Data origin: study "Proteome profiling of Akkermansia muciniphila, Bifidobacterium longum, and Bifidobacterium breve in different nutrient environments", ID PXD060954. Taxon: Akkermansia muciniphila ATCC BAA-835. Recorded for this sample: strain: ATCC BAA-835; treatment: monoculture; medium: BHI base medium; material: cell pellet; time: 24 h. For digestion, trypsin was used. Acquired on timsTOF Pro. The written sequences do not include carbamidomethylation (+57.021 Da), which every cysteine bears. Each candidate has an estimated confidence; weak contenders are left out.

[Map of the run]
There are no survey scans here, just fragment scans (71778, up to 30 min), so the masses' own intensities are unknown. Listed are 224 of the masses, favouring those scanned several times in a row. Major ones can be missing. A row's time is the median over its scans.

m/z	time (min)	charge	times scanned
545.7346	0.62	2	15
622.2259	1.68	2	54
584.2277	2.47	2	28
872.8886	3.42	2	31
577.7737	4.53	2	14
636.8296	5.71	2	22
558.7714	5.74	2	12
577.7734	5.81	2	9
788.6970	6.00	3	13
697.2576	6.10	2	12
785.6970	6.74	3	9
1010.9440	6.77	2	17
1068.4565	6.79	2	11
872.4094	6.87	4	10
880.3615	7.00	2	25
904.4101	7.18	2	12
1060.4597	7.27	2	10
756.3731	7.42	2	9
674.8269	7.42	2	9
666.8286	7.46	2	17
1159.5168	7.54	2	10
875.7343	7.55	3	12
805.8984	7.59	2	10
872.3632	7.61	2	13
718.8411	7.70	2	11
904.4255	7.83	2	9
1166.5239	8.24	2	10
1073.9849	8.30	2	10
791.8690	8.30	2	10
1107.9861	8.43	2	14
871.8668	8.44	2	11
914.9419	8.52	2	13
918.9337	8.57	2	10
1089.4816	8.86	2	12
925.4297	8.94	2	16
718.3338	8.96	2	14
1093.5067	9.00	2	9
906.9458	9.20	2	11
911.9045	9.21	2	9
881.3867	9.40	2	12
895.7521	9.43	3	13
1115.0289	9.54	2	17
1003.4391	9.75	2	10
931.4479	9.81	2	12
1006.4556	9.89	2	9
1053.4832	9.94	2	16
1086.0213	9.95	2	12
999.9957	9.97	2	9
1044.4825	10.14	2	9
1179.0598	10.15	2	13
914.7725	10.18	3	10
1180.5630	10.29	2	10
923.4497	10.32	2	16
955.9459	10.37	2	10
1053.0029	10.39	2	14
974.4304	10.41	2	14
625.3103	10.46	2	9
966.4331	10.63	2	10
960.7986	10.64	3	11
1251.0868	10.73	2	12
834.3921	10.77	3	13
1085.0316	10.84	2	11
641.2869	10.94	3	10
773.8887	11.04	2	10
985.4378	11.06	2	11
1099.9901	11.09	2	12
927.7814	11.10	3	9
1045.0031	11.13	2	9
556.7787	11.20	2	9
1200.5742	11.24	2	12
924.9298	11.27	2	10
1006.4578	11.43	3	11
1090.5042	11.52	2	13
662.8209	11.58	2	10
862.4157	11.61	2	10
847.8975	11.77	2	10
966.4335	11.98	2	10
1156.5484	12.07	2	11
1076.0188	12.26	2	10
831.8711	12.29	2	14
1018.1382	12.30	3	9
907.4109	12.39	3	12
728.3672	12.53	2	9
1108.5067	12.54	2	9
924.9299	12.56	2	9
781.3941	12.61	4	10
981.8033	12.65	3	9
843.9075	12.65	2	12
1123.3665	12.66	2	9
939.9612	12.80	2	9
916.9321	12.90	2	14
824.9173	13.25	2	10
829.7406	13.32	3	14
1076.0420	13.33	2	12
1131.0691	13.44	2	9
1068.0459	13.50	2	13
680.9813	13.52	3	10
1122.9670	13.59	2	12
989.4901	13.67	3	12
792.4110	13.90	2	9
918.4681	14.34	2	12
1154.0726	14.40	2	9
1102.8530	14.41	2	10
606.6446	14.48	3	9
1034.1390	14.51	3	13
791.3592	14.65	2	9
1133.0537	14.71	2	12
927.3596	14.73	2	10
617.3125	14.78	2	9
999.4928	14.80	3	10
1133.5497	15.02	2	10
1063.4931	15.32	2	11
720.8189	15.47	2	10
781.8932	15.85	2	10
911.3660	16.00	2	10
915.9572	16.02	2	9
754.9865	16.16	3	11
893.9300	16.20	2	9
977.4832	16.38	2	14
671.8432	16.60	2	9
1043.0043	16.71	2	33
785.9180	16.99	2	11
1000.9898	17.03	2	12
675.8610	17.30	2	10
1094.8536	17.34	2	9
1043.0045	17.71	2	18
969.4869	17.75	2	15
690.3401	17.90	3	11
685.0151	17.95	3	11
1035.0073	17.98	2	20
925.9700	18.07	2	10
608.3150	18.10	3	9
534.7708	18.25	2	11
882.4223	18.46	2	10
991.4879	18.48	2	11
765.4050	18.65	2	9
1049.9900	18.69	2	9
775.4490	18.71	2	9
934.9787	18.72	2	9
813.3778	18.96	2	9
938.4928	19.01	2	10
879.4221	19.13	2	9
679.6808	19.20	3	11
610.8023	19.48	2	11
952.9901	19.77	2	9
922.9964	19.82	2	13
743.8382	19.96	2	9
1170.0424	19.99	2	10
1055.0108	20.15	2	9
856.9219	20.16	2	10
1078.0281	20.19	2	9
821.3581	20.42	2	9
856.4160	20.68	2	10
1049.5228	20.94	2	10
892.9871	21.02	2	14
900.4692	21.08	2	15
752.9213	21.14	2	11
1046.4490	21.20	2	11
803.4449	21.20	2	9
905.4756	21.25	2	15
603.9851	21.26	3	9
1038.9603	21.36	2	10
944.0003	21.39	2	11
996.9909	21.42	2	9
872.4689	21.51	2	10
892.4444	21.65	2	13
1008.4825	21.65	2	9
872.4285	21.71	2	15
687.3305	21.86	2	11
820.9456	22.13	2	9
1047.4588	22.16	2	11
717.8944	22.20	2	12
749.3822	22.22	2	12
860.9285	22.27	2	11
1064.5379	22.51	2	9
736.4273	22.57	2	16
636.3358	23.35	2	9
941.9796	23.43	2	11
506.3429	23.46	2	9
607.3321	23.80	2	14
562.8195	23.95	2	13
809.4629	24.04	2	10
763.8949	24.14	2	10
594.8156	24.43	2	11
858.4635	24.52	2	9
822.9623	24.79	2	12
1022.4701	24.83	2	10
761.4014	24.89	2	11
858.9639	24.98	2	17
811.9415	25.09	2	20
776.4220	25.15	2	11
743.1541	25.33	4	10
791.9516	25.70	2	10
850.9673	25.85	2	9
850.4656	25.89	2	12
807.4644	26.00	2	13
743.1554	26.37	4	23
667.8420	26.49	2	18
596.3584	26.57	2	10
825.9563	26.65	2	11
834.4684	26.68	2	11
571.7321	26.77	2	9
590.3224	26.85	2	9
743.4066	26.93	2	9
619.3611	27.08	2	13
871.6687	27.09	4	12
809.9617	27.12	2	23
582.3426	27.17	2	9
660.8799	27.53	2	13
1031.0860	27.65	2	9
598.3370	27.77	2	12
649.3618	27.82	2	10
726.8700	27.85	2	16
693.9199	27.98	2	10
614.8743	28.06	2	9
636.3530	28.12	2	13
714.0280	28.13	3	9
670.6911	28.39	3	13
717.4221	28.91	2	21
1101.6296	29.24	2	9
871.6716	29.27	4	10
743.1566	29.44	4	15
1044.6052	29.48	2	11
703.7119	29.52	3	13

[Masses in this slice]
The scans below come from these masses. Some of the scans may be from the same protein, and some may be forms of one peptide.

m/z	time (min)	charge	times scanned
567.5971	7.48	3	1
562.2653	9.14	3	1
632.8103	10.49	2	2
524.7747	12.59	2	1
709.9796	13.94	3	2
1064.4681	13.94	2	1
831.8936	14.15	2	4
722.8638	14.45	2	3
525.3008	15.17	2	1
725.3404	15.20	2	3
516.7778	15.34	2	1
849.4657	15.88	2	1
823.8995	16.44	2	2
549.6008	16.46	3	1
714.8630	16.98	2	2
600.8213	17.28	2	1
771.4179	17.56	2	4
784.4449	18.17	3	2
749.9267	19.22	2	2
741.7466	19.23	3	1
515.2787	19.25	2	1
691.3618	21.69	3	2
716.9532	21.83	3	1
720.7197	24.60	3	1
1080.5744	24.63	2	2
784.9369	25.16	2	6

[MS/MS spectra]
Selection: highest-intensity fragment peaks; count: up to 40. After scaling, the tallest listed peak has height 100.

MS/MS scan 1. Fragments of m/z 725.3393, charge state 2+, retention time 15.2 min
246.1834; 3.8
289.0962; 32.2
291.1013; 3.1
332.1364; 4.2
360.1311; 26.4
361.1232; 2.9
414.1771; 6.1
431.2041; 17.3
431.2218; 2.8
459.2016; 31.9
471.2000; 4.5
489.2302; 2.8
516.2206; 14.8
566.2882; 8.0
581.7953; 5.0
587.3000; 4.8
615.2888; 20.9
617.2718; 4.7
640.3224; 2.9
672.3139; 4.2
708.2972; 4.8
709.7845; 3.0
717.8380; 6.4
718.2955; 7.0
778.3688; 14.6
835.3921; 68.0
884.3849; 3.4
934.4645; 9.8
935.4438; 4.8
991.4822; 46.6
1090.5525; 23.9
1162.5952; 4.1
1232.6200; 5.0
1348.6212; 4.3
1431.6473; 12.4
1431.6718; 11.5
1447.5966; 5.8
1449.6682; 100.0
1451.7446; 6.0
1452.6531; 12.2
Ion assignments: 289.0962 -> b3; 332.1364 -> a4; 360.1311 -> b4; 431.2041 -> a5; 459.2016 -> b5; 489.2302 -> int(PDYL); 516.2206 -> b6; 566.2882 -> y4; 615.2888 -> b7; 672.3139 -> b8; 778.3688 -> y6; 835.3921 -> y7; 884.3849 -> b10; 934.4645 -> y8; 991.4822 -> y9; 1090.5525 -> y10; 1232.6200 -> y12; 1449.6682 -> prec
First choice: CGAAVGVGPDYLDR 0.99

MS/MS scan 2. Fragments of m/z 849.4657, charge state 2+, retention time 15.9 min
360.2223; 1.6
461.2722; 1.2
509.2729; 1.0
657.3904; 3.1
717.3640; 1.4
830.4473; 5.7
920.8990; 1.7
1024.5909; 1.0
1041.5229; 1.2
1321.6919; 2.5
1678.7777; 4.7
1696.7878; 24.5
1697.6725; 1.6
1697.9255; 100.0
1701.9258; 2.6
Ion assignments: 360.2223 -> y3; 461.2722 -> y4; 657.3904 -> y6; 717.3640 -> b6; 830.4473 -> b7; 1321.6919 -> b12-NH3; 1697.9255 -> prec
First choice: RFENAVIPNPVTVNK 0.90

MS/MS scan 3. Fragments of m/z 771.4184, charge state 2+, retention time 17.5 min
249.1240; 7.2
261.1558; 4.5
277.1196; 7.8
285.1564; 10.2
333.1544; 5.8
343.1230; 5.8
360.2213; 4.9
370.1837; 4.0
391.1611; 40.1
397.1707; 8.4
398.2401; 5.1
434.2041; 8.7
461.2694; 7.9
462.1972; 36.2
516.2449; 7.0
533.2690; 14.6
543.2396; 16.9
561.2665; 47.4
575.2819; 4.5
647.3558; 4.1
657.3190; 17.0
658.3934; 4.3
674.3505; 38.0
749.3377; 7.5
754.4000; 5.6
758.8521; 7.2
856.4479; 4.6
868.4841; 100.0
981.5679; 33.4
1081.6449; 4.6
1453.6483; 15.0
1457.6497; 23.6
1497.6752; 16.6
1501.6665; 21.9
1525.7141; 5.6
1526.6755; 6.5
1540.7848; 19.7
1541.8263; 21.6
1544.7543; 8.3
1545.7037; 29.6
Relative to scan 2, this peptide measures about 156.09 Da lighter. Recurring here: scan 2's y3 and y4. Shifted by that mass: that scan's b6 to 561.2665 (b5 here), b7 to 674.3505 (b6 here).
Ion assignments: 249.1240 -> a2; 261.1558 -> y2; 277.1196 -> b2; 285.1564 -> int(NAV); 360.2213 -> y3; 391.1611 -> b3; 398.2401 -> int(NAVI); 434.2041 -> a4; 461.2694 -> y4; 462.1972 -> b4; 533.2690 -> a5; 561.2665 -> b5; 657.3190 -> b6-NH3; 674.3505 -> b6; 754.4000 -> y7-NH3; 868.4841 -> y8; 981.5679 -> y9; 1541.8263 -> prec
First choice: FENAVIPNPVTVNK 0.99

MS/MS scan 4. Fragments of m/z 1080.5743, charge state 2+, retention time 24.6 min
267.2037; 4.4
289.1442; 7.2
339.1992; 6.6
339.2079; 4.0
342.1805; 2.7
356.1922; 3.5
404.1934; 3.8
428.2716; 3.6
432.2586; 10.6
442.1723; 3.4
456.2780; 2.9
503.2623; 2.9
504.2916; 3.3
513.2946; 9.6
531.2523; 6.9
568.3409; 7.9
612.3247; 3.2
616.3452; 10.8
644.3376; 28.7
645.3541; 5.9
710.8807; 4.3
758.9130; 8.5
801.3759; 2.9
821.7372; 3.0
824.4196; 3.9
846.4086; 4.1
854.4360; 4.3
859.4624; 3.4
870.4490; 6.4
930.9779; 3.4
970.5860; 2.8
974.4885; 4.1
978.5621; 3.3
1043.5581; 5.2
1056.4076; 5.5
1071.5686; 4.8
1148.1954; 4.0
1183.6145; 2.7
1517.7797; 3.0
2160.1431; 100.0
Ion assignments: 339.1992 -> b4-H2O; 432.2586 -> y4; 456.2780 -> b5; 513.2946 -> b6; 616.3452 -> a7; 644.3376 -> b7; 758.9130 -> y14^2+; 824.4196 -> y15^2+; 859.4624 -> y8; 930.9779 -> y18^2+; 974.4885 -> y19^2+; 1043.5581 -> y10; 1071.5686 -> prec-H2O^2+; 2160.1431 -> prec
First choice: VISGVGMPQFTAIQEVASVAR 0.90

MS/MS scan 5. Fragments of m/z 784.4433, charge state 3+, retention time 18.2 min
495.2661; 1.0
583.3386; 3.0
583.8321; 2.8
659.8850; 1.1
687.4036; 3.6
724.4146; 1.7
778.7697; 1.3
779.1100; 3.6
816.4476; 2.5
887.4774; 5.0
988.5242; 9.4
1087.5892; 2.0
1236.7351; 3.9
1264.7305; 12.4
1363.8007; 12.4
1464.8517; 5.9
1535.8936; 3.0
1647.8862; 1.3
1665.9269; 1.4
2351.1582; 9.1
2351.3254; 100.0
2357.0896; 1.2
Ion assignments: 583.3386 -> b11^2+; 687.4036 -> y7; 724.4146 -> b14-NH3^2+; 778.7697 -> prec-NH3^3+; 779.1100 -> prec-NH3^3+ isotope; 816.4476 -> y8; 887.4774 -> y9; 988.5242 -> y10; 1087.5892 -> y11; 1236.7351 -> a12; 1264.7305 -> b12; 1363.8007 -> b13; 1464.8517 -> b14; 1535.8936 -> b15; 1647.8862 -> b16-NH3; 2351.3254 -> prec
First choice: KLTDRPIVAGNVVTAEGAADLIK 0.90

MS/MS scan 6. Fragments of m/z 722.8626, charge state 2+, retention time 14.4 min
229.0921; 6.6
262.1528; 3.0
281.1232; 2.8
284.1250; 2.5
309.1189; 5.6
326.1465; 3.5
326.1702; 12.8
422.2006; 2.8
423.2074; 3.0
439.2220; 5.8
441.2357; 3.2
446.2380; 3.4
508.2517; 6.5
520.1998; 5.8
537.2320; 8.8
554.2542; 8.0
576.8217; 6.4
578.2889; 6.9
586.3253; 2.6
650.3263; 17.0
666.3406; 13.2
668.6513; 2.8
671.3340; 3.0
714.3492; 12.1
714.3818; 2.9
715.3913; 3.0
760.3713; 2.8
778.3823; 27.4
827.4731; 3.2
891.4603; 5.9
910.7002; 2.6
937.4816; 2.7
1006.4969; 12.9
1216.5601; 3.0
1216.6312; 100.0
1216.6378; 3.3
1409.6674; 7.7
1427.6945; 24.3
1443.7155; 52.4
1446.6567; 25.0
Ion assignments: 229.0921 -> b2; 262.1528 -> y2; 309.1189 -> b3-NH3; 326.1465 -> b3; 326.1702 -> int(PID); 422.2006 -> b4-NH3; 439.2220 -> b4; 446.2380 -> y8^2+; 508.2517 -> y4; 537.2320 -> b5-NH3; 554.2542 -> b5; 586.3253 -> y6-CH4SO; 650.3263 -> y6; 714.3492 -> prec-NH3^2+; 714.3818 -> y7-CH4SO; 760.3713 -> y7-H2O; 778.3823 -> y7; 827.4731 -> y8-CH4SO; 891.4603 -> y8; 937.4816 -> b9; 1006.4969 -> y9; 1216.6378 -> y11
First choice: NNPIDIQAAM(+15.99)VSR 0.99

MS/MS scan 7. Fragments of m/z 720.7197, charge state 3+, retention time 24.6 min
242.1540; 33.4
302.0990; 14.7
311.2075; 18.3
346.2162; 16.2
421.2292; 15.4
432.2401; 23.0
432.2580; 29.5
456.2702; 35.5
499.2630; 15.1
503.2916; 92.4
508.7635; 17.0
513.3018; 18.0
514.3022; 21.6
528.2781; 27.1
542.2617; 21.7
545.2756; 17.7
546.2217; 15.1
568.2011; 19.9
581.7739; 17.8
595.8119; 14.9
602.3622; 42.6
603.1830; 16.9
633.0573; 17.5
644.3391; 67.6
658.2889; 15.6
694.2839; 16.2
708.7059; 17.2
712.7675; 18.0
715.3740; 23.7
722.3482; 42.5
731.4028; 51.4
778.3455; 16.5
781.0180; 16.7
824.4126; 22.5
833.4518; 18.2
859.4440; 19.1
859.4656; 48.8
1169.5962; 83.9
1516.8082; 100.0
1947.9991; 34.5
The same neutral mass as scan 4, at another charge and at about the same time. The peaks in common include that scan's b6, b7, y4 and y8.
Ion assignments: 421.2292 -> y8-H2O^2+; 432.2580 -> y4; 503.2916 -> y5; 513.3018 -> b6; 602.3622 -> y6; 644.3391 -> b7; 731.4028 -> y7; 859.4656 -> y8; 1516.8082 -> y14; 1947.9991 -> y19
First choice: VISGVGMPQFTAIQEVASVAR 0.90

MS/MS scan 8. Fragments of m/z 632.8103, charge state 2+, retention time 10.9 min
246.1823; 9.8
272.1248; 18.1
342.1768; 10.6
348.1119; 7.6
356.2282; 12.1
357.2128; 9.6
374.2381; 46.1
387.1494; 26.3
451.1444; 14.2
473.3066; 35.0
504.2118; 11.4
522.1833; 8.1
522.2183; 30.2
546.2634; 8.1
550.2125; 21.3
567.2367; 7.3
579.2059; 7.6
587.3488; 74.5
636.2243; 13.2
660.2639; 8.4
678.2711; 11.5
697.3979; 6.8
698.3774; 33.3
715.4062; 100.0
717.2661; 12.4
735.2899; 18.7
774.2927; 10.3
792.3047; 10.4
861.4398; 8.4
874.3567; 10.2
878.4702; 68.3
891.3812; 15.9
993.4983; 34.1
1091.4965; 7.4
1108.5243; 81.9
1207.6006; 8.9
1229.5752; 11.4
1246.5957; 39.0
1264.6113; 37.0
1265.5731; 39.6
Ion assignments: 246.1823 -> y2; 272.1248 -> b3; 342.1768 -> int(QNV); 356.2282 -> y3-H2O; 357.2128 -> y3-NH3; 374.2381 -> y3; 387.1494 -> b4; 473.3066 -> y4; 522.1833 -> int(DDYQ); 522.2183 -> a5; 550.2125 -> b5; 587.3488 -> y5; 660.2639 -> b6-H2O; 678.2711 -> b6; 698.3774 -> y6-NH3; 715.4062 -> y6; 861.4398 -> y7-NH3; 874.3567 -> b8-NH3; 878.4702 -> y7; 891.3812 -> b8; 993.4983 -> y8; 1091.4965 -> y9-NH3; 1108.5243 -> y9; 1207.6006 -> y10; 1264.6113 -> prec
First choice: GVDDYQNVQVK 0.99

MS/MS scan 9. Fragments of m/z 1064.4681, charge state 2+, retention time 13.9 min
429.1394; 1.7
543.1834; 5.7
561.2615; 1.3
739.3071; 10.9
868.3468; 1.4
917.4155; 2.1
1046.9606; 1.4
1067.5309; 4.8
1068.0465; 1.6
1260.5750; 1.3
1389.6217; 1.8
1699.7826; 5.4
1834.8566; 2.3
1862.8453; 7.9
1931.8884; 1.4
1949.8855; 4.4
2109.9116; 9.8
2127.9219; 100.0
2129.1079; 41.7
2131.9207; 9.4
Ion assignments: 429.1394 -> y3; 543.1834 -> y4; 561.2615 -> int(PVNYS); 739.3071 -> y6; 868.3468 -> y7; 917.4155 -> b8; 1260.5750 -> b11; 1389.6217 -> b12; 1699.7826 -> b15; 1834.8566 -> a16; 1862.8453 -> b16; 1931.8884 -> b17-H2O; 1949.8855 -> b17; 2127.9219 -> prec
First choice: ESHPHDITITEEPVNYSC 0.90

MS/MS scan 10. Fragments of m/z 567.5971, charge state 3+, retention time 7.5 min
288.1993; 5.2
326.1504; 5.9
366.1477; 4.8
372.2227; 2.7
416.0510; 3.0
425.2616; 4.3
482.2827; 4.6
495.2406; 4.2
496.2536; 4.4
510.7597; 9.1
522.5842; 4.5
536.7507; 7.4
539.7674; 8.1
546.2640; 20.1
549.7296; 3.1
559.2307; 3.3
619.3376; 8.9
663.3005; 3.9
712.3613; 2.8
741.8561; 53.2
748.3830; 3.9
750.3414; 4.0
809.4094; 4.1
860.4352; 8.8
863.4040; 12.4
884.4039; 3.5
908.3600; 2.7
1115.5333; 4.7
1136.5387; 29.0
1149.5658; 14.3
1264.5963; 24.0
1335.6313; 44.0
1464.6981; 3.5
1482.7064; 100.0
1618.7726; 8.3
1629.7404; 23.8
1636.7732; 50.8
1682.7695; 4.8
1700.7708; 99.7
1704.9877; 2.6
Ion assignments: 288.1993 -> y2; 366.1477 -> b3; 425.2616 -> y3; 482.2827 -> y4; 496.2536 -> y8^2+; 539.7674 -> y9^2+; 546.2640 -> prec-CH4SO^3+; 619.3376 -> y5; 741.8561 -> y13^2+; 748.3830 -> y6; 863.4040 -> y7; 1149.5658 -> y10; 1264.5963 -> y11; 1335.6313 -> y12; 1464.6981 -> y13-H2O; 1482.7064 -> y13; 1629.7404 -> y14; 1700.7708 -> prec
First choice: AM(+15.99)FADASKDEHGHLR 0.99

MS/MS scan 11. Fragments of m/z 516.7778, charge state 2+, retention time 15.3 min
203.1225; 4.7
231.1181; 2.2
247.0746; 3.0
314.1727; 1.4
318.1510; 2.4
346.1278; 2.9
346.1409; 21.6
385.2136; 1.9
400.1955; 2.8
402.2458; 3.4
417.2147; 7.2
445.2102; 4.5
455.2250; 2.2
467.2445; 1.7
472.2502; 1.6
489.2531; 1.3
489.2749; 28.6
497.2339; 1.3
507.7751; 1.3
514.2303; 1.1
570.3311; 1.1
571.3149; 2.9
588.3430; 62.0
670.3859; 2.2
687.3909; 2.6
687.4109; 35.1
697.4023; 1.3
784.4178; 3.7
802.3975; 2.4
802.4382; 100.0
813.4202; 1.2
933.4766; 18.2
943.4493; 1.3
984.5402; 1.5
Ion assignments: 203.1225 -> a2; 231.1181 -> b2; 247.0746 -> int(MD); 346.1409 -> b3; 385.2136 -> y3-NH3; 402.2458 -> y3; 417.2147 -> a4; 445.2102 -> b4; 467.2445 -> y8^2+; 472.2502 -> y4-NH3; 489.2749 -> y4; 507.7751 -> prec-H2O^2+; 570.3311 -> y5-H2O; 571.3149 -> y5-NH3; 588.3430 -> y5; 670.3859 -> y6-NH3; 687.4109 -> y6; 802.4382 -> y7; 933.4766 -> y8
First choice: VMDVVSNLR 0.99

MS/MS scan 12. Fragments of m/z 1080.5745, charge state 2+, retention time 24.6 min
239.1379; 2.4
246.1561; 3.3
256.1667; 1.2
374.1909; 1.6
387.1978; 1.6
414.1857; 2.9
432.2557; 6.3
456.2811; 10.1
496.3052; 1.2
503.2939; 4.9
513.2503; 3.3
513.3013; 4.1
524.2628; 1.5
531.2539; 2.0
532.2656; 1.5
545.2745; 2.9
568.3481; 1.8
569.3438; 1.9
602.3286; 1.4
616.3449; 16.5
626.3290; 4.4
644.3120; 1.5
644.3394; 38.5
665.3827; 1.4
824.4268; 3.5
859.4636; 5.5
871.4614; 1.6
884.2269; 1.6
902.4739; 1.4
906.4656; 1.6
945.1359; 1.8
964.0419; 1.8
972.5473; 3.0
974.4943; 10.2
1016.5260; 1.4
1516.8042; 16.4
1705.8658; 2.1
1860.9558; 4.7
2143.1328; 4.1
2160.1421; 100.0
The same precursor as scan 4 and at about the same time. Shared peaks include scan 4's b5, b6, b7, y4, y8, y15^2+ and y19^2+.
Ion assignments: 246.1561 -> y2; 432.2557 -> y4; 456.2811 -> b5; 503.2939 -> y5; 513.3013 -> b6; 545.2745 -> int(PQFTA); 616.3449 -> a7; 626.3290 -> b7-H2O; 644.3394 -> b7; 824.4268 -> y15^2+; 859.4636 -> y8; 902.4739 -> y17^2+; 972.5473 -> y9; 974.4943 -> y19^2+; 1016.5260 -> b10; 1516.8042 -> y14; 1860.9558 -> y18; 2160.1421 -> prec
First choice: VISGVGMPQFTAIQEVASVAR 0.99

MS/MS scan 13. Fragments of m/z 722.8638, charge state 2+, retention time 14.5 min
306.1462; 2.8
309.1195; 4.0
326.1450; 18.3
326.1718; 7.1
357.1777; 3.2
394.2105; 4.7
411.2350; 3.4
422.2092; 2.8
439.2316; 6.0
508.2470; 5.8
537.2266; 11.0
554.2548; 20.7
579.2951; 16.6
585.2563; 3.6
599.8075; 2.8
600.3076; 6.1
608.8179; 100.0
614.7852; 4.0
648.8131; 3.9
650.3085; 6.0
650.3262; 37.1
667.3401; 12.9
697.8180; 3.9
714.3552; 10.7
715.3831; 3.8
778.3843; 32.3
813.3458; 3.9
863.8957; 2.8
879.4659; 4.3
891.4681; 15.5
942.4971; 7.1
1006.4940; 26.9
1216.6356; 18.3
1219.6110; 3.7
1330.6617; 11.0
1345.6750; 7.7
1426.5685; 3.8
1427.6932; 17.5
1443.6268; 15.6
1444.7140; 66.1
The same precursor as scan 6 and at about the same time. Shared peaks include scan 6's b4, b5, y4, y6, y7, y8, y9 and y11.
Ion assignments: 309.1195 -> b3-NH3; 326.1450 -> b3; 326.1718 -> int(PID); 357.1777 -> int(DIQ); 411.2350 -> a4; 439.2316 -> b4; 508.2470 -> y4; 537.2266 -> b5-NH3; 554.2548 -> b5; 579.2951 -> y5; 599.8075 -> y11-H2O^2+; 600.3076 -> y11-NH3^2+; 608.8179 -> y11^2+; 650.3085 -> b6-NH3; 650.3262 -> y6; 667.3401 -> b6; 714.3552 -> prec-NH3^2+; 778.3843 -> y7; 891.4681 -> y8; 942.4971 -> y9-CH4SO; 1006.4940 -> y9; 1216.6356 -> y11; 1330.6617 -> y12; 1444.7140 -> prec
First choice: NNPIDIQAAM(+15.99)VSR 0.99

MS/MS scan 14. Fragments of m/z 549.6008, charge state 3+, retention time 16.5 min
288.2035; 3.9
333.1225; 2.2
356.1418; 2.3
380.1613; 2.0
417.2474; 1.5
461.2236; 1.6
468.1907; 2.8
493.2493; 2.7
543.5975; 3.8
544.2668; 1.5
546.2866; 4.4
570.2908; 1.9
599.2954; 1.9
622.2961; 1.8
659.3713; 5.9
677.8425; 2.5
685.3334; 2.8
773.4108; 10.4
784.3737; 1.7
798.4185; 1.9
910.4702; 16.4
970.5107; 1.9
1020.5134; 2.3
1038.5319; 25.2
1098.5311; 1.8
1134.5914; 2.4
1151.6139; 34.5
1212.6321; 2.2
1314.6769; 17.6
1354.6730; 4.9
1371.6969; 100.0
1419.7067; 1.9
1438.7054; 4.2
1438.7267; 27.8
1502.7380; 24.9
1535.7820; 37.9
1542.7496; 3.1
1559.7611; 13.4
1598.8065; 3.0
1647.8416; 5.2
Ion assignments: 288.2035 -> y2; 333.1225 -> b4; 417.2474 -> y3; 543.5975 -> prec-H2O^3+; 546.2866 -> y4; 659.3713 -> y5; 677.8425 -> y12-NH3^2+; 773.4108 -> y6; 910.4702 -> y7; 1020.5134 -> y9-H2O; 1038.5319 -> y9; 1134.5914 -> y10-NH3; 1151.6139 -> y10; 1314.6769 -> y11; 1354.6730 -> y12-NH3; 1371.6969 -> y12; 1502.7380 -> y13; 1559.7611 -> y14
First choice: SGMGYLGAHNLEELR 0.99
Likely interfering peptide: LPPEEITALHQSWK [z=3] - 798.4185 -> y6; 970.5107 -> y8; 1212.6321 -> y10; 1438.7267 -> y12; 1535.7820 -> y13

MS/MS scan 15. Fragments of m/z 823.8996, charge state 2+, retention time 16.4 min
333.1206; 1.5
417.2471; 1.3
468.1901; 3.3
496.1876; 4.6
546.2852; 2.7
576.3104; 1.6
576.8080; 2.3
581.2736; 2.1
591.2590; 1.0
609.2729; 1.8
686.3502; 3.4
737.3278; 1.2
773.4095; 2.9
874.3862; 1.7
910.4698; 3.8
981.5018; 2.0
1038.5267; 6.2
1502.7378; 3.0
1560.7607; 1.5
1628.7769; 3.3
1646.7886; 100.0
Same neutral mass as scan 14, at another charge and at about the same time. Shared peaks include that scan's b4, y3, y4, y6, y7, y9 and y13.
Ion assignments: 333.1206 -> b4; 417.2471 -> y3; 468.1901 -> a5; 496.1876 -> b5; 546.2852 -> y4; 576.3104 -> y10^2+; 581.2736 -> a6; 591.2590 -> b6-H2O; 609.2729 -> b6; 686.3502 -> y12^2+; 737.3278 -> b8; 773.4095 -> y6; 874.3862 -> b9; 910.4698 -> y7; 981.5018 -> y8; 1038.5267 -> y9; 1502.7378 -> y13; 1646.7886 -> prec
First choice: SGMGYLGAHNLEELR 0.99

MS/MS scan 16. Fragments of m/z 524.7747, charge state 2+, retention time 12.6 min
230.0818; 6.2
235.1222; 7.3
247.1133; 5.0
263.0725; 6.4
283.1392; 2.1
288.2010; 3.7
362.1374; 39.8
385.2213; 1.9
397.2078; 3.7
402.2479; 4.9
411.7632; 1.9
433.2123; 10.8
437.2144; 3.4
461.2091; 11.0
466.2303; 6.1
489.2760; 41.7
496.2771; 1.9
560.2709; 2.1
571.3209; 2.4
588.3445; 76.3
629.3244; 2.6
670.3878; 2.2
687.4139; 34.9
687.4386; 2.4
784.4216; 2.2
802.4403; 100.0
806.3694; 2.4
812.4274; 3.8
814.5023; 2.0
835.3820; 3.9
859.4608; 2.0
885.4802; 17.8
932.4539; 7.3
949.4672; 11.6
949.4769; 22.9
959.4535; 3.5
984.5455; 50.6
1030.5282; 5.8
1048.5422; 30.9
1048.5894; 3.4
Against scan 11, the neutral mass is about 15.99 Da heavier. Recurring here: scan 11's y3, y4, y5, y6 and y7. Shifted by that mass: that scan's b2 to 247.1133, b3 to 362.1374, b4 to 461.2091, y8 to 949.4769.
Ion assignments: 247.1133 -> b2; 288.2010 -> y2; 362.1374 -> b3; 385.2213 -> y3-NH3; 397.2078 -> b4-CH4SO; 402.2479 -> y3; 433.2123 -> a4; 461.2091 -> b4; 466.2303 -> y8-H2O^2+; 489.2760 -> y4; 496.2771 -> b5-CH4SO; 560.2709 -> b5; 571.3209 -> y5-NH3; 588.3445 -> y5; 670.3878 -> y6-NH3; 687.4139 -> y6; 784.4216 -> y7-H2O; 802.4403 -> y7; 885.4802 -> y8-CH4SO; 932.4539 -> y8-NH3; 949.4769 -> y8; 1048.5422 -> prec
First choice: VM(+15.99)DVVSNLR 0.99

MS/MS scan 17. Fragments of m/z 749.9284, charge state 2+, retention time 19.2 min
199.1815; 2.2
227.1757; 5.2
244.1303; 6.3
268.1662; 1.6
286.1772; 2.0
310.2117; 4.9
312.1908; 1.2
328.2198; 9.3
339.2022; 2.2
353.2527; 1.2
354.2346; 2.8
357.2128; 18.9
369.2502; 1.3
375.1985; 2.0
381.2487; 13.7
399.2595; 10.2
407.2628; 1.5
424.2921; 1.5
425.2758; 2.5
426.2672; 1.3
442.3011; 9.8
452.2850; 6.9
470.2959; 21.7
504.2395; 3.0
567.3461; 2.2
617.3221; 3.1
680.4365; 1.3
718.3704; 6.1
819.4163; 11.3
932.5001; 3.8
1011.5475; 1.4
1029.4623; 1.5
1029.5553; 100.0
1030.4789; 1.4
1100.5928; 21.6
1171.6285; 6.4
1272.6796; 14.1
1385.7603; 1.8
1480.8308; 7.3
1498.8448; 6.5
Ion assignments: 199.1815 -> a2; 227.1757 -> b2; 244.1303 -> int(TAA); 268.1662 -> int(ITA-H2O); 286.1772 -> int(ITA); 310.2117 -> b3-H2O; 312.1908 -> int(PIT); 328.2198 -> b3; 357.2128 -> int(ITAA); 375.1985 -> y3; 381.2487 -> b4-H2O; 399.2595 -> b4; 442.3011 -> a5; 452.2850 -> b5-H2O; 470.2959 -> b5; 504.2395 -> y4; 567.3461 -> b6; 617.3221 -> y5; 680.4365 -> b7; 718.3704 -> y6; 819.4163 -> y7; 932.5001 -> y8; 1011.5475 -> y9-H2O; 1029.5553 -> y9; 1100.5928 -> y10; 1171.6285 -> y11; 1272.6796 -> y12; 1385.7603 -> y13; 1498.8448 -> prec
First choice: LITAAPITTIEEAR 0.99

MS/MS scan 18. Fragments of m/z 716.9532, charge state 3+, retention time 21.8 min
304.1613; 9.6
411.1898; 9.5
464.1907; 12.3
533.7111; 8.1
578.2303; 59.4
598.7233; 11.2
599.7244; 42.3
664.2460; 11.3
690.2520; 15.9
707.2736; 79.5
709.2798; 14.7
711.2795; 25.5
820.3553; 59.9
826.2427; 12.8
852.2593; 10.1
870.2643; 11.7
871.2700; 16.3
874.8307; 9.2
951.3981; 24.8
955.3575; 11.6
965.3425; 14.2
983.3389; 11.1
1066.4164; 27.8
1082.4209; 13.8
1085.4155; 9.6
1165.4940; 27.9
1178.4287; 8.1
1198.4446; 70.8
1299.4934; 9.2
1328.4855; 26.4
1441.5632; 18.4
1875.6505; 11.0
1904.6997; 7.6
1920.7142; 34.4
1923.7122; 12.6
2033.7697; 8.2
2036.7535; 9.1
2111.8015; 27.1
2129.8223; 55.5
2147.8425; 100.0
Ion assignments: none
First choice: no peptide assigned

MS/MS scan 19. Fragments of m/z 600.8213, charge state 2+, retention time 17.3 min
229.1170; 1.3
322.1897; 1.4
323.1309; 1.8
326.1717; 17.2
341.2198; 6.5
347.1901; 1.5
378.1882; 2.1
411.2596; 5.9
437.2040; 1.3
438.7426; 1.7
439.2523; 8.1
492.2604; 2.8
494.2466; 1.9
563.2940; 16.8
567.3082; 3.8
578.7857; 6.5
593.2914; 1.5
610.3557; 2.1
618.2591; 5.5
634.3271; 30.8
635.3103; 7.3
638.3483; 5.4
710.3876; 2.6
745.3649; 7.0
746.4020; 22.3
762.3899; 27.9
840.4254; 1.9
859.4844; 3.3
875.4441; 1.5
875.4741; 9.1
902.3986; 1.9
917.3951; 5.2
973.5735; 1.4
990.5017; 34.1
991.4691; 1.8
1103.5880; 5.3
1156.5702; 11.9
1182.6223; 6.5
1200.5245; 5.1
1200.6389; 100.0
Ion assignments: 229.1170 -> int(ID); 326.1717 -> b3; 411.2596 -> a4; 439.2523 -> b4; 492.2604 -> y4; 563.2940 -> y5; 567.3082 -> b5; 610.3557 -> a6; 634.3271 -> y6; 638.3483 -> b6; 745.3649 -> y7-NH3; 762.3899 -> y7; 840.4254 -> b8; 875.4741 -> y8; 990.5017 -> y9; 1103.5880 -> y10; 1200.6389 -> prec
First choice: PIDIQAAMVSR 0.99

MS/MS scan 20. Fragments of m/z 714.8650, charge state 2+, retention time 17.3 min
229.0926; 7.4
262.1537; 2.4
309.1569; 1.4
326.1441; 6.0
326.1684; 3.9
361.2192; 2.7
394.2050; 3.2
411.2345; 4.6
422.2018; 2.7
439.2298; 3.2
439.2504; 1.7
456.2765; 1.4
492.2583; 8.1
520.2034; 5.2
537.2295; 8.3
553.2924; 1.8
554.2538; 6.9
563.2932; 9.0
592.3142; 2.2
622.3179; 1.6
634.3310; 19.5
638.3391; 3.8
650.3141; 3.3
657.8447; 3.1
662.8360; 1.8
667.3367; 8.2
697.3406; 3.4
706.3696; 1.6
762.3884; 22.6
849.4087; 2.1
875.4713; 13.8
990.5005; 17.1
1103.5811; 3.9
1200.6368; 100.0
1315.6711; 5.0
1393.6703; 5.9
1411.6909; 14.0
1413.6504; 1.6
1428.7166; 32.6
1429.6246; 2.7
Compared with scan 6, this peptide measures about 16.00 Da lighter. Shared peaks include scan 6's b2, b3, b4, b5 and y2. Shifted by that mass: scan 6's y4 to 492.2583, y6 to 634.3310, y7 to 762.3884, y8 to 875.4713, y9 to 990.5005.
Ion assignments: 229.0926 -> b2; 262.1537 -> y2; 309.1569 -> y6-NH3^2+; 326.1441 -> b3; 326.1684 -> int(PID); 361.2192 -> y3; 411.2345 -> a4; 422.2018 -> b4-NH3; 439.2298 -> b4; 439.2504 -> int(PIDI); 492.2583 -> y4; 537.2295 -> b5-NH3; 554.2538 -> b5; 563.2932 -> y5; 592.3142 -> y11-NH3^2+; 634.3310 -> y6; 650.3141 -> b6-NH3; 657.8447 -> y12^2+; 667.3367 -> b6; 762.3884 -> y7; 849.4087 -> b8-NH3; 875.4713 -> y8; 990.5005 -> y9; 1103.5811 -> y10; 1200.6368 -> y11; 1428.7166 -> prec
First choice: NNPIDIQAAMVSR 0.99

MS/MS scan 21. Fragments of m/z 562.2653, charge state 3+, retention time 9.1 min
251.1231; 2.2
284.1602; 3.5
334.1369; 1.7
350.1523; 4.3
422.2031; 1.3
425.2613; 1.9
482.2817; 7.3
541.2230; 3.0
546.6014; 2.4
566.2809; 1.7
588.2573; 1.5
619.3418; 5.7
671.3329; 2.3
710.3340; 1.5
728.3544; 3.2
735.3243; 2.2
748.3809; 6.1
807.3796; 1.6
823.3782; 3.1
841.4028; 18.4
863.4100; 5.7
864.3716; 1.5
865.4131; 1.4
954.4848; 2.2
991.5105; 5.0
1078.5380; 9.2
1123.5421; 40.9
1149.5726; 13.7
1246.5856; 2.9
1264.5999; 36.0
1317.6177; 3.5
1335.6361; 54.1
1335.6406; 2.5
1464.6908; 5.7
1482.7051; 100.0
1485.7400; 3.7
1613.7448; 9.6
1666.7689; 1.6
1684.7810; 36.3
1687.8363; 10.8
Relative to scan 10, the neutral mass is about 16.00 Da lighter. The peaks in common include that scan's y4, y5, y6, y7, y10, y11, y12 and y13. Shifted by that mass: that scan's b3 to 350.1523, y14 to 1613.7448.
Ion assignments: 334.1369 -> int(FAD); 350.1523 -> b3; 425.2613 -> y3; 482.2817 -> y4; 566.2809 -> y10-H2O^2+; 619.3418 -> y5; 748.3809 -> y6; 807.3796 -> y14^2+; 863.4100 -> y7; 991.5105 -> y8; 1078.5380 -> y9; 1149.5726 -> y10; 1246.5856 -> y11-H2O; 1264.5999 -> y11; 1317.6177 -> y12-H2O; 1335.6406 -> y12; 1464.6908 -> y13-H2O; 1482.7051 -> y13; 1613.7448 -> y14; 1684.7810 -> prec
First choice: AMFADASKDEHGHLR 0.99

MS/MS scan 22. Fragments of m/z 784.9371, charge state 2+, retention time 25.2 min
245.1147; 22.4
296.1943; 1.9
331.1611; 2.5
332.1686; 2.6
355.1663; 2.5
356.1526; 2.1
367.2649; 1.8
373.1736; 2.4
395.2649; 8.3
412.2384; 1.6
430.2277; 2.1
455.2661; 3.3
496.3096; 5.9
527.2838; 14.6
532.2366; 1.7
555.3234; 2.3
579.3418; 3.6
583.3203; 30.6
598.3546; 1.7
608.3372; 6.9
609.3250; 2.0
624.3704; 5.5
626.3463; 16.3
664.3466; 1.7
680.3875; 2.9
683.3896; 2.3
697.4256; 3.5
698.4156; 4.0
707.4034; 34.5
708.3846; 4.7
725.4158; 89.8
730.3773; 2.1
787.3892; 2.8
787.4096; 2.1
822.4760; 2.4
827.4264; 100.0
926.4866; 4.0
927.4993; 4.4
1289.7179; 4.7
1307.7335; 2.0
Ion assignments: none
First choice: unassigned

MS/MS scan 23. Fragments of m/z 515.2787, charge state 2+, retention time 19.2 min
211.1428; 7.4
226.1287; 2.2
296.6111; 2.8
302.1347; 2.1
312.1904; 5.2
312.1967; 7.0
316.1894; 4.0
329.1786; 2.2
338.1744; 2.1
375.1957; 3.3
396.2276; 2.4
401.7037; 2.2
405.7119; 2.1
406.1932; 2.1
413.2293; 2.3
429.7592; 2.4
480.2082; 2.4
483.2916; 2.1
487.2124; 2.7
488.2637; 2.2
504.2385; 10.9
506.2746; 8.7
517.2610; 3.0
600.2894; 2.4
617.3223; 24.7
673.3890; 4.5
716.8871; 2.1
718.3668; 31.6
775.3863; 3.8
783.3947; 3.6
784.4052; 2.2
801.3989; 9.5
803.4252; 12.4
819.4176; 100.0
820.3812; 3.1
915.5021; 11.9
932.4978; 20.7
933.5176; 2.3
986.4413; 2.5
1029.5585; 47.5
Against scan 17, this peptide measures about 469.30 Da lighter. Shared peaks include that scan's y3, y4, y5, y6, y7 and y8. Moved by the same mass: scan 17's b7 to 211.1428 (b2 here).
Ion assignments: 211.1428 -> b2; 312.1904 -> b3; 375.1957 -> y3; 487.2124 -> y4-NH3; 504.2385 -> y4; 506.2746 -> prec-H2O^2+; 600.2894 -> y5-NH3; 617.3223 -> y5; 718.3668 -> y6; 784.4052 -> b7; 801.3989 -> y7-H2O; 819.4176 -> y7; 932.4978 -> y8; 1029.5585 -> prec
First choice: PITTIEEAR 0.99

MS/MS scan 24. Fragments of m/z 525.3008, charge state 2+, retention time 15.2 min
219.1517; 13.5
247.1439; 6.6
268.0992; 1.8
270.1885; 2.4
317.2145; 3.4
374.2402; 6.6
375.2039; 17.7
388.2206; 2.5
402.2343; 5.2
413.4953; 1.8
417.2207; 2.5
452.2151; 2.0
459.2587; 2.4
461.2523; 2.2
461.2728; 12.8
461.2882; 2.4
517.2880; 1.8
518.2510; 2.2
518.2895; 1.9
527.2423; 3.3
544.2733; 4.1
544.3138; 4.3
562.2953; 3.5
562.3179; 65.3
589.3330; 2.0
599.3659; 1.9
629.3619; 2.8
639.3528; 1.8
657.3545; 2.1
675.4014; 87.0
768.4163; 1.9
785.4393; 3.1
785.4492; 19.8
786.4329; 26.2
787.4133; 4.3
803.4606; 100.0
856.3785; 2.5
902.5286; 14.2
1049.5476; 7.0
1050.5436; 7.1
Ion assignments: 219.1517 -> a2; 247.1439 -> b2; 317.2145 -> y3; 374.2402 -> y4; 375.2039 -> b3; 402.2343 -> y8^2+; 461.2728 -> y5; 562.3179 -> y6; 589.3330 -> b5; 675.4014 -> y7; 785.4492 -> y8-H2O; 786.4329 -> y8-NH3; 803.4606 -> y8; 902.5286 -> y9
First choice: FVQITSGGLK 0.99

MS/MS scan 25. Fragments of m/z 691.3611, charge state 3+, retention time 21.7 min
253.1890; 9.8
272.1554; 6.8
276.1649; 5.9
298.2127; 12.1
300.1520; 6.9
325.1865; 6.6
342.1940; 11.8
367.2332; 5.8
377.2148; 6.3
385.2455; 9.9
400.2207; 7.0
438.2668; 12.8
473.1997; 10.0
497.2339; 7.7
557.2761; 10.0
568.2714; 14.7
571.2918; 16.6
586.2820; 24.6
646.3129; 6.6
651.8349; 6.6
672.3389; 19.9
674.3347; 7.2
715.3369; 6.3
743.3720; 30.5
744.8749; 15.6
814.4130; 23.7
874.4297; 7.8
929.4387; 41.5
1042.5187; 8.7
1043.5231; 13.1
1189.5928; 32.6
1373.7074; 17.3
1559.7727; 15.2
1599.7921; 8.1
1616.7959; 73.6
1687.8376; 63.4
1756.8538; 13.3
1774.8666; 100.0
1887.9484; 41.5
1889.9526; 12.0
Ion assignments: 276.1649 -> y2; 298.2127 -> b3; 300.1520 -> int(DAL); 367.2332 -> b4-H2O; 377.2148 -> y3; 385.2455 -> b4; 438.2668 -> b5-H2O; 571.2918 -> y5; 651.8349 -> y12^2+; 672.3389 -> y6; 743.3720 -> y7; 744.8749 -> y14^2+; 814.4130 -> y8; 929.4387 -> y9; 1042.5187 -> y10; 1189.5928 -> y11; 1373.7074 -> y13; 1559.7727 -> y15; 1616.7959 -> y16; 1687.8376 -> y17; 1756.8538 -> y18-H2O; 1774.8666 -> y18; 1887.9484 -> y19
First choice: ALISAGADALFIDAATGHTTR 0.99

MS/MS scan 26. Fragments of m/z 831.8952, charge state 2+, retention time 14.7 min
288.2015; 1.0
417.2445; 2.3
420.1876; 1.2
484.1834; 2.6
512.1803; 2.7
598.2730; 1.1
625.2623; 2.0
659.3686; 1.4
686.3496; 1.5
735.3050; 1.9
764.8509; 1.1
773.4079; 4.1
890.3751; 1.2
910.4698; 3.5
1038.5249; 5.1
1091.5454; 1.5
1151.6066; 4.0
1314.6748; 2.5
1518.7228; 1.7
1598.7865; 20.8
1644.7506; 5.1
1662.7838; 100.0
Compared with scan 15, this peptide measures about 15.99 Da heavier. The peaks in common include scan 15's y3, y6, y7, y9 and y12^2+. Shifted by that mass: scan 15's b5 to 512.1803, b6 to 625.2623, b9 to 890.3751, y13 to 1518.7228.
Ion assignments: 288.2015 -> y2; 417.2445 -> y3; 484.1834 -> a5; 512.1803 -> b5; 625.2623 -> b6; 659.3686 -> y5; 686.3496 -> y12^2+; 735.3050 -> b8-H2O; 773.4079 -> y6; 890.3751 -> b9; 910.4698 -> y7; 1038.5249 -> y9; 1151.6066 -> y10; 1314.6748 -> y11; 1518.7228 -> y13; 1662.7838 -> prec
First choice: SGM(+15.99)GYLGAHNLEELR 0.99

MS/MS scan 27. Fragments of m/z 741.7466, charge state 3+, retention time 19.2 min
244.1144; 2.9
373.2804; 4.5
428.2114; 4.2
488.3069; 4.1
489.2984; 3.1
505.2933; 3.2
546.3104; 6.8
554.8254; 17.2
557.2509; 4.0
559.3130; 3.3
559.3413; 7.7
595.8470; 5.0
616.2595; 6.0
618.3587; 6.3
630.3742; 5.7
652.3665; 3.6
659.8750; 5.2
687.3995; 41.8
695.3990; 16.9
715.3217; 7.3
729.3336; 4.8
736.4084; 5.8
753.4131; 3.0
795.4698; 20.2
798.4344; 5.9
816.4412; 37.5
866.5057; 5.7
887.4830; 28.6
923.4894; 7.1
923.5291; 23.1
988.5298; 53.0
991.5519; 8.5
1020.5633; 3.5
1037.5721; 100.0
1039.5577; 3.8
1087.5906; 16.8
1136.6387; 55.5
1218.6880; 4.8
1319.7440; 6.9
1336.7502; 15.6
Relative to scan 5, this peptide measures about 128.09 Da lighter. Shared peaks include that scan's y7, y8, y9, y10 and y11. Shifted by that mass: scan 5's b12 to 1136.6387 (b11 here), b14 to 1336.7502 (b13 here).
Ion assignments: 373.2804 -> y3; 488.3069 -> y4; 559.3413 -> y5; 618.3587 -> b12^2+; 630.3742 -> y6; 659.8750 -> b13-H2O^2+; 687.3995 -> y7; 695.3990 -> b14-H2O^2+; 795.4698 -> b7; 798.4344 -> y8-H2O; 816.4412 -> y8; 866.5057 -> b8; 887.4830 -> y9; 923.5291 -> b9; 988.5298 -> y10; 1037.5721 -> b10; 1087.5906 -> y11; 1136.6387 -> b11; 1218.6880 -> b12-NH3; 1319.7440 -> b13-NH3; 1336.7502 -> b13
First choice: LTDRPIVAGNVVTAEGAADLIK 0.99

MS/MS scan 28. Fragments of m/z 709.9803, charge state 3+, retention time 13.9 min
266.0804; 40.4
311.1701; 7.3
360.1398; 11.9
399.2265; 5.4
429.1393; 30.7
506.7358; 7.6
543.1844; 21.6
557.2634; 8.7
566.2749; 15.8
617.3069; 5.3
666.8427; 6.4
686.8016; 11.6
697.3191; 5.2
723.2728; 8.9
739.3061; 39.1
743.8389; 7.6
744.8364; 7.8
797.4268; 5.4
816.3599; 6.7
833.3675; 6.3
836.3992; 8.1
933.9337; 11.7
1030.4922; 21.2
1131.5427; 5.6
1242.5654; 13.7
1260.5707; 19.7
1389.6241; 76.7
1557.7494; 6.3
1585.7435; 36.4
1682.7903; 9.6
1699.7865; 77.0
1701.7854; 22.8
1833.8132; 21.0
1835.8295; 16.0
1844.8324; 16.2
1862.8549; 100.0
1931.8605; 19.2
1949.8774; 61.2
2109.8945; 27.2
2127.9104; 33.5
The same neutral mass as scan 9, in a different charge state and at about the same time. Shared peaks include scan 9's b11, b12, b15, b16, b17, y3, y4 and y6.
Ion assignments: 266.0804 -> y2; 311.1701 -> int(PVN); 360.1398 -> int(TEE); 429.1393 -> y3; 543.1844 -> y4; 557.2634 -> b10-H2O^2+; 566.2749 -> b10^2+; 739.3061 -> y6; 743.8389 -> b13^2+; 816.3599 -> b7; 1030.4922 -> b9; 1131.5427 -> b10; 1242.5654 -> b11-H2O; 1260.5707 -> b11; 1389.6241 -> b12; 1557.7494 -> a14; 1585.7435 -> b14; 1699.7865 -> b15; 1844.8324 -> b16-H2O; 1862.8549 -> b16; 1931.8605 -> b17-H2O; 1949.8774 -> b17; 2127.9104 -> prec
First choice: ESHPHDITITEEPVNYSC 0.99

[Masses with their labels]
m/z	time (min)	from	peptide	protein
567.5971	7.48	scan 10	AM(+15.99)FADASKDEHGHLR	guaB
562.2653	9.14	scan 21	AMFADASKDEHGHLR	guaB
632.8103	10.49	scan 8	GVDDYQNVQVK	guaB
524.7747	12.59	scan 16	VM(+15.99)DVVSNLR	guaB
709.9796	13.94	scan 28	ESHPHDITITEEPVNYSC	guaB
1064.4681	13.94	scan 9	ESHPHDITITEEPVNYSC	guaB
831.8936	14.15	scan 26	SGM(+15.99)GYLGAHNLEELR	guaB
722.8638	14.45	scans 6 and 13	NNPIDIQAAM(+15.99)VSR	guaB
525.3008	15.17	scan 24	FVQITSGGLK	guaB
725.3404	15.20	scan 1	CGAAVGVGPDYLDR	guaB
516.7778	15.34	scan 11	VMDVVSNLR	guaB
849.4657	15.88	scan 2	RFENAVIPNPVTVNK	guaB
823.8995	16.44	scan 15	SGMGYLGAHNLEELR	guaB
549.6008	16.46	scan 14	SGMGYLGAHNLEELR	guaB
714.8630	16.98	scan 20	NNPIDIQAAMVSR	guaB
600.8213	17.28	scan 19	PIDIQAAMVSR	guaB
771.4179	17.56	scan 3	FENAVIPNPVTVNK	guaB
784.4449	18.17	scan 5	KLTDRPIVAGNVVTAEGAADLIK	guaB
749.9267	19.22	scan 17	LITAAPITTIEEAR	guaB
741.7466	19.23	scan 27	LTDRPIVAGNVVTAEGAADLIK	guaB
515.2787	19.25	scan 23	PITTIEEAR	guaB
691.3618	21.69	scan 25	ALISAGADALFIDAATGHTTR	guaB
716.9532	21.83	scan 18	not assigned	-
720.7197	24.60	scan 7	VISGVGMPQFTAIQEVASVAR	guaB
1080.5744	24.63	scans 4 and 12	VISGVGMPQFTAIQEVASVAR	guaB
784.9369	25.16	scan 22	not assigned	-

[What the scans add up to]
- Scans 1, 2, 3, 4, 5, 6, 7, 8, 9, 10, 11, 12, 13, 14, 15, 16, 17, 19, 20, 21, 23, 24, 25, 26, 27 and 28: 17 peptides of Inosine-5'-monophosphate dehydrogenase (guaB, B2UQ38). These scans cover residues 72-84, 87-101, 140-150, 159-172, 205-233, 236-288, 308-328, 437-451 and 456-483 of its 483 residues.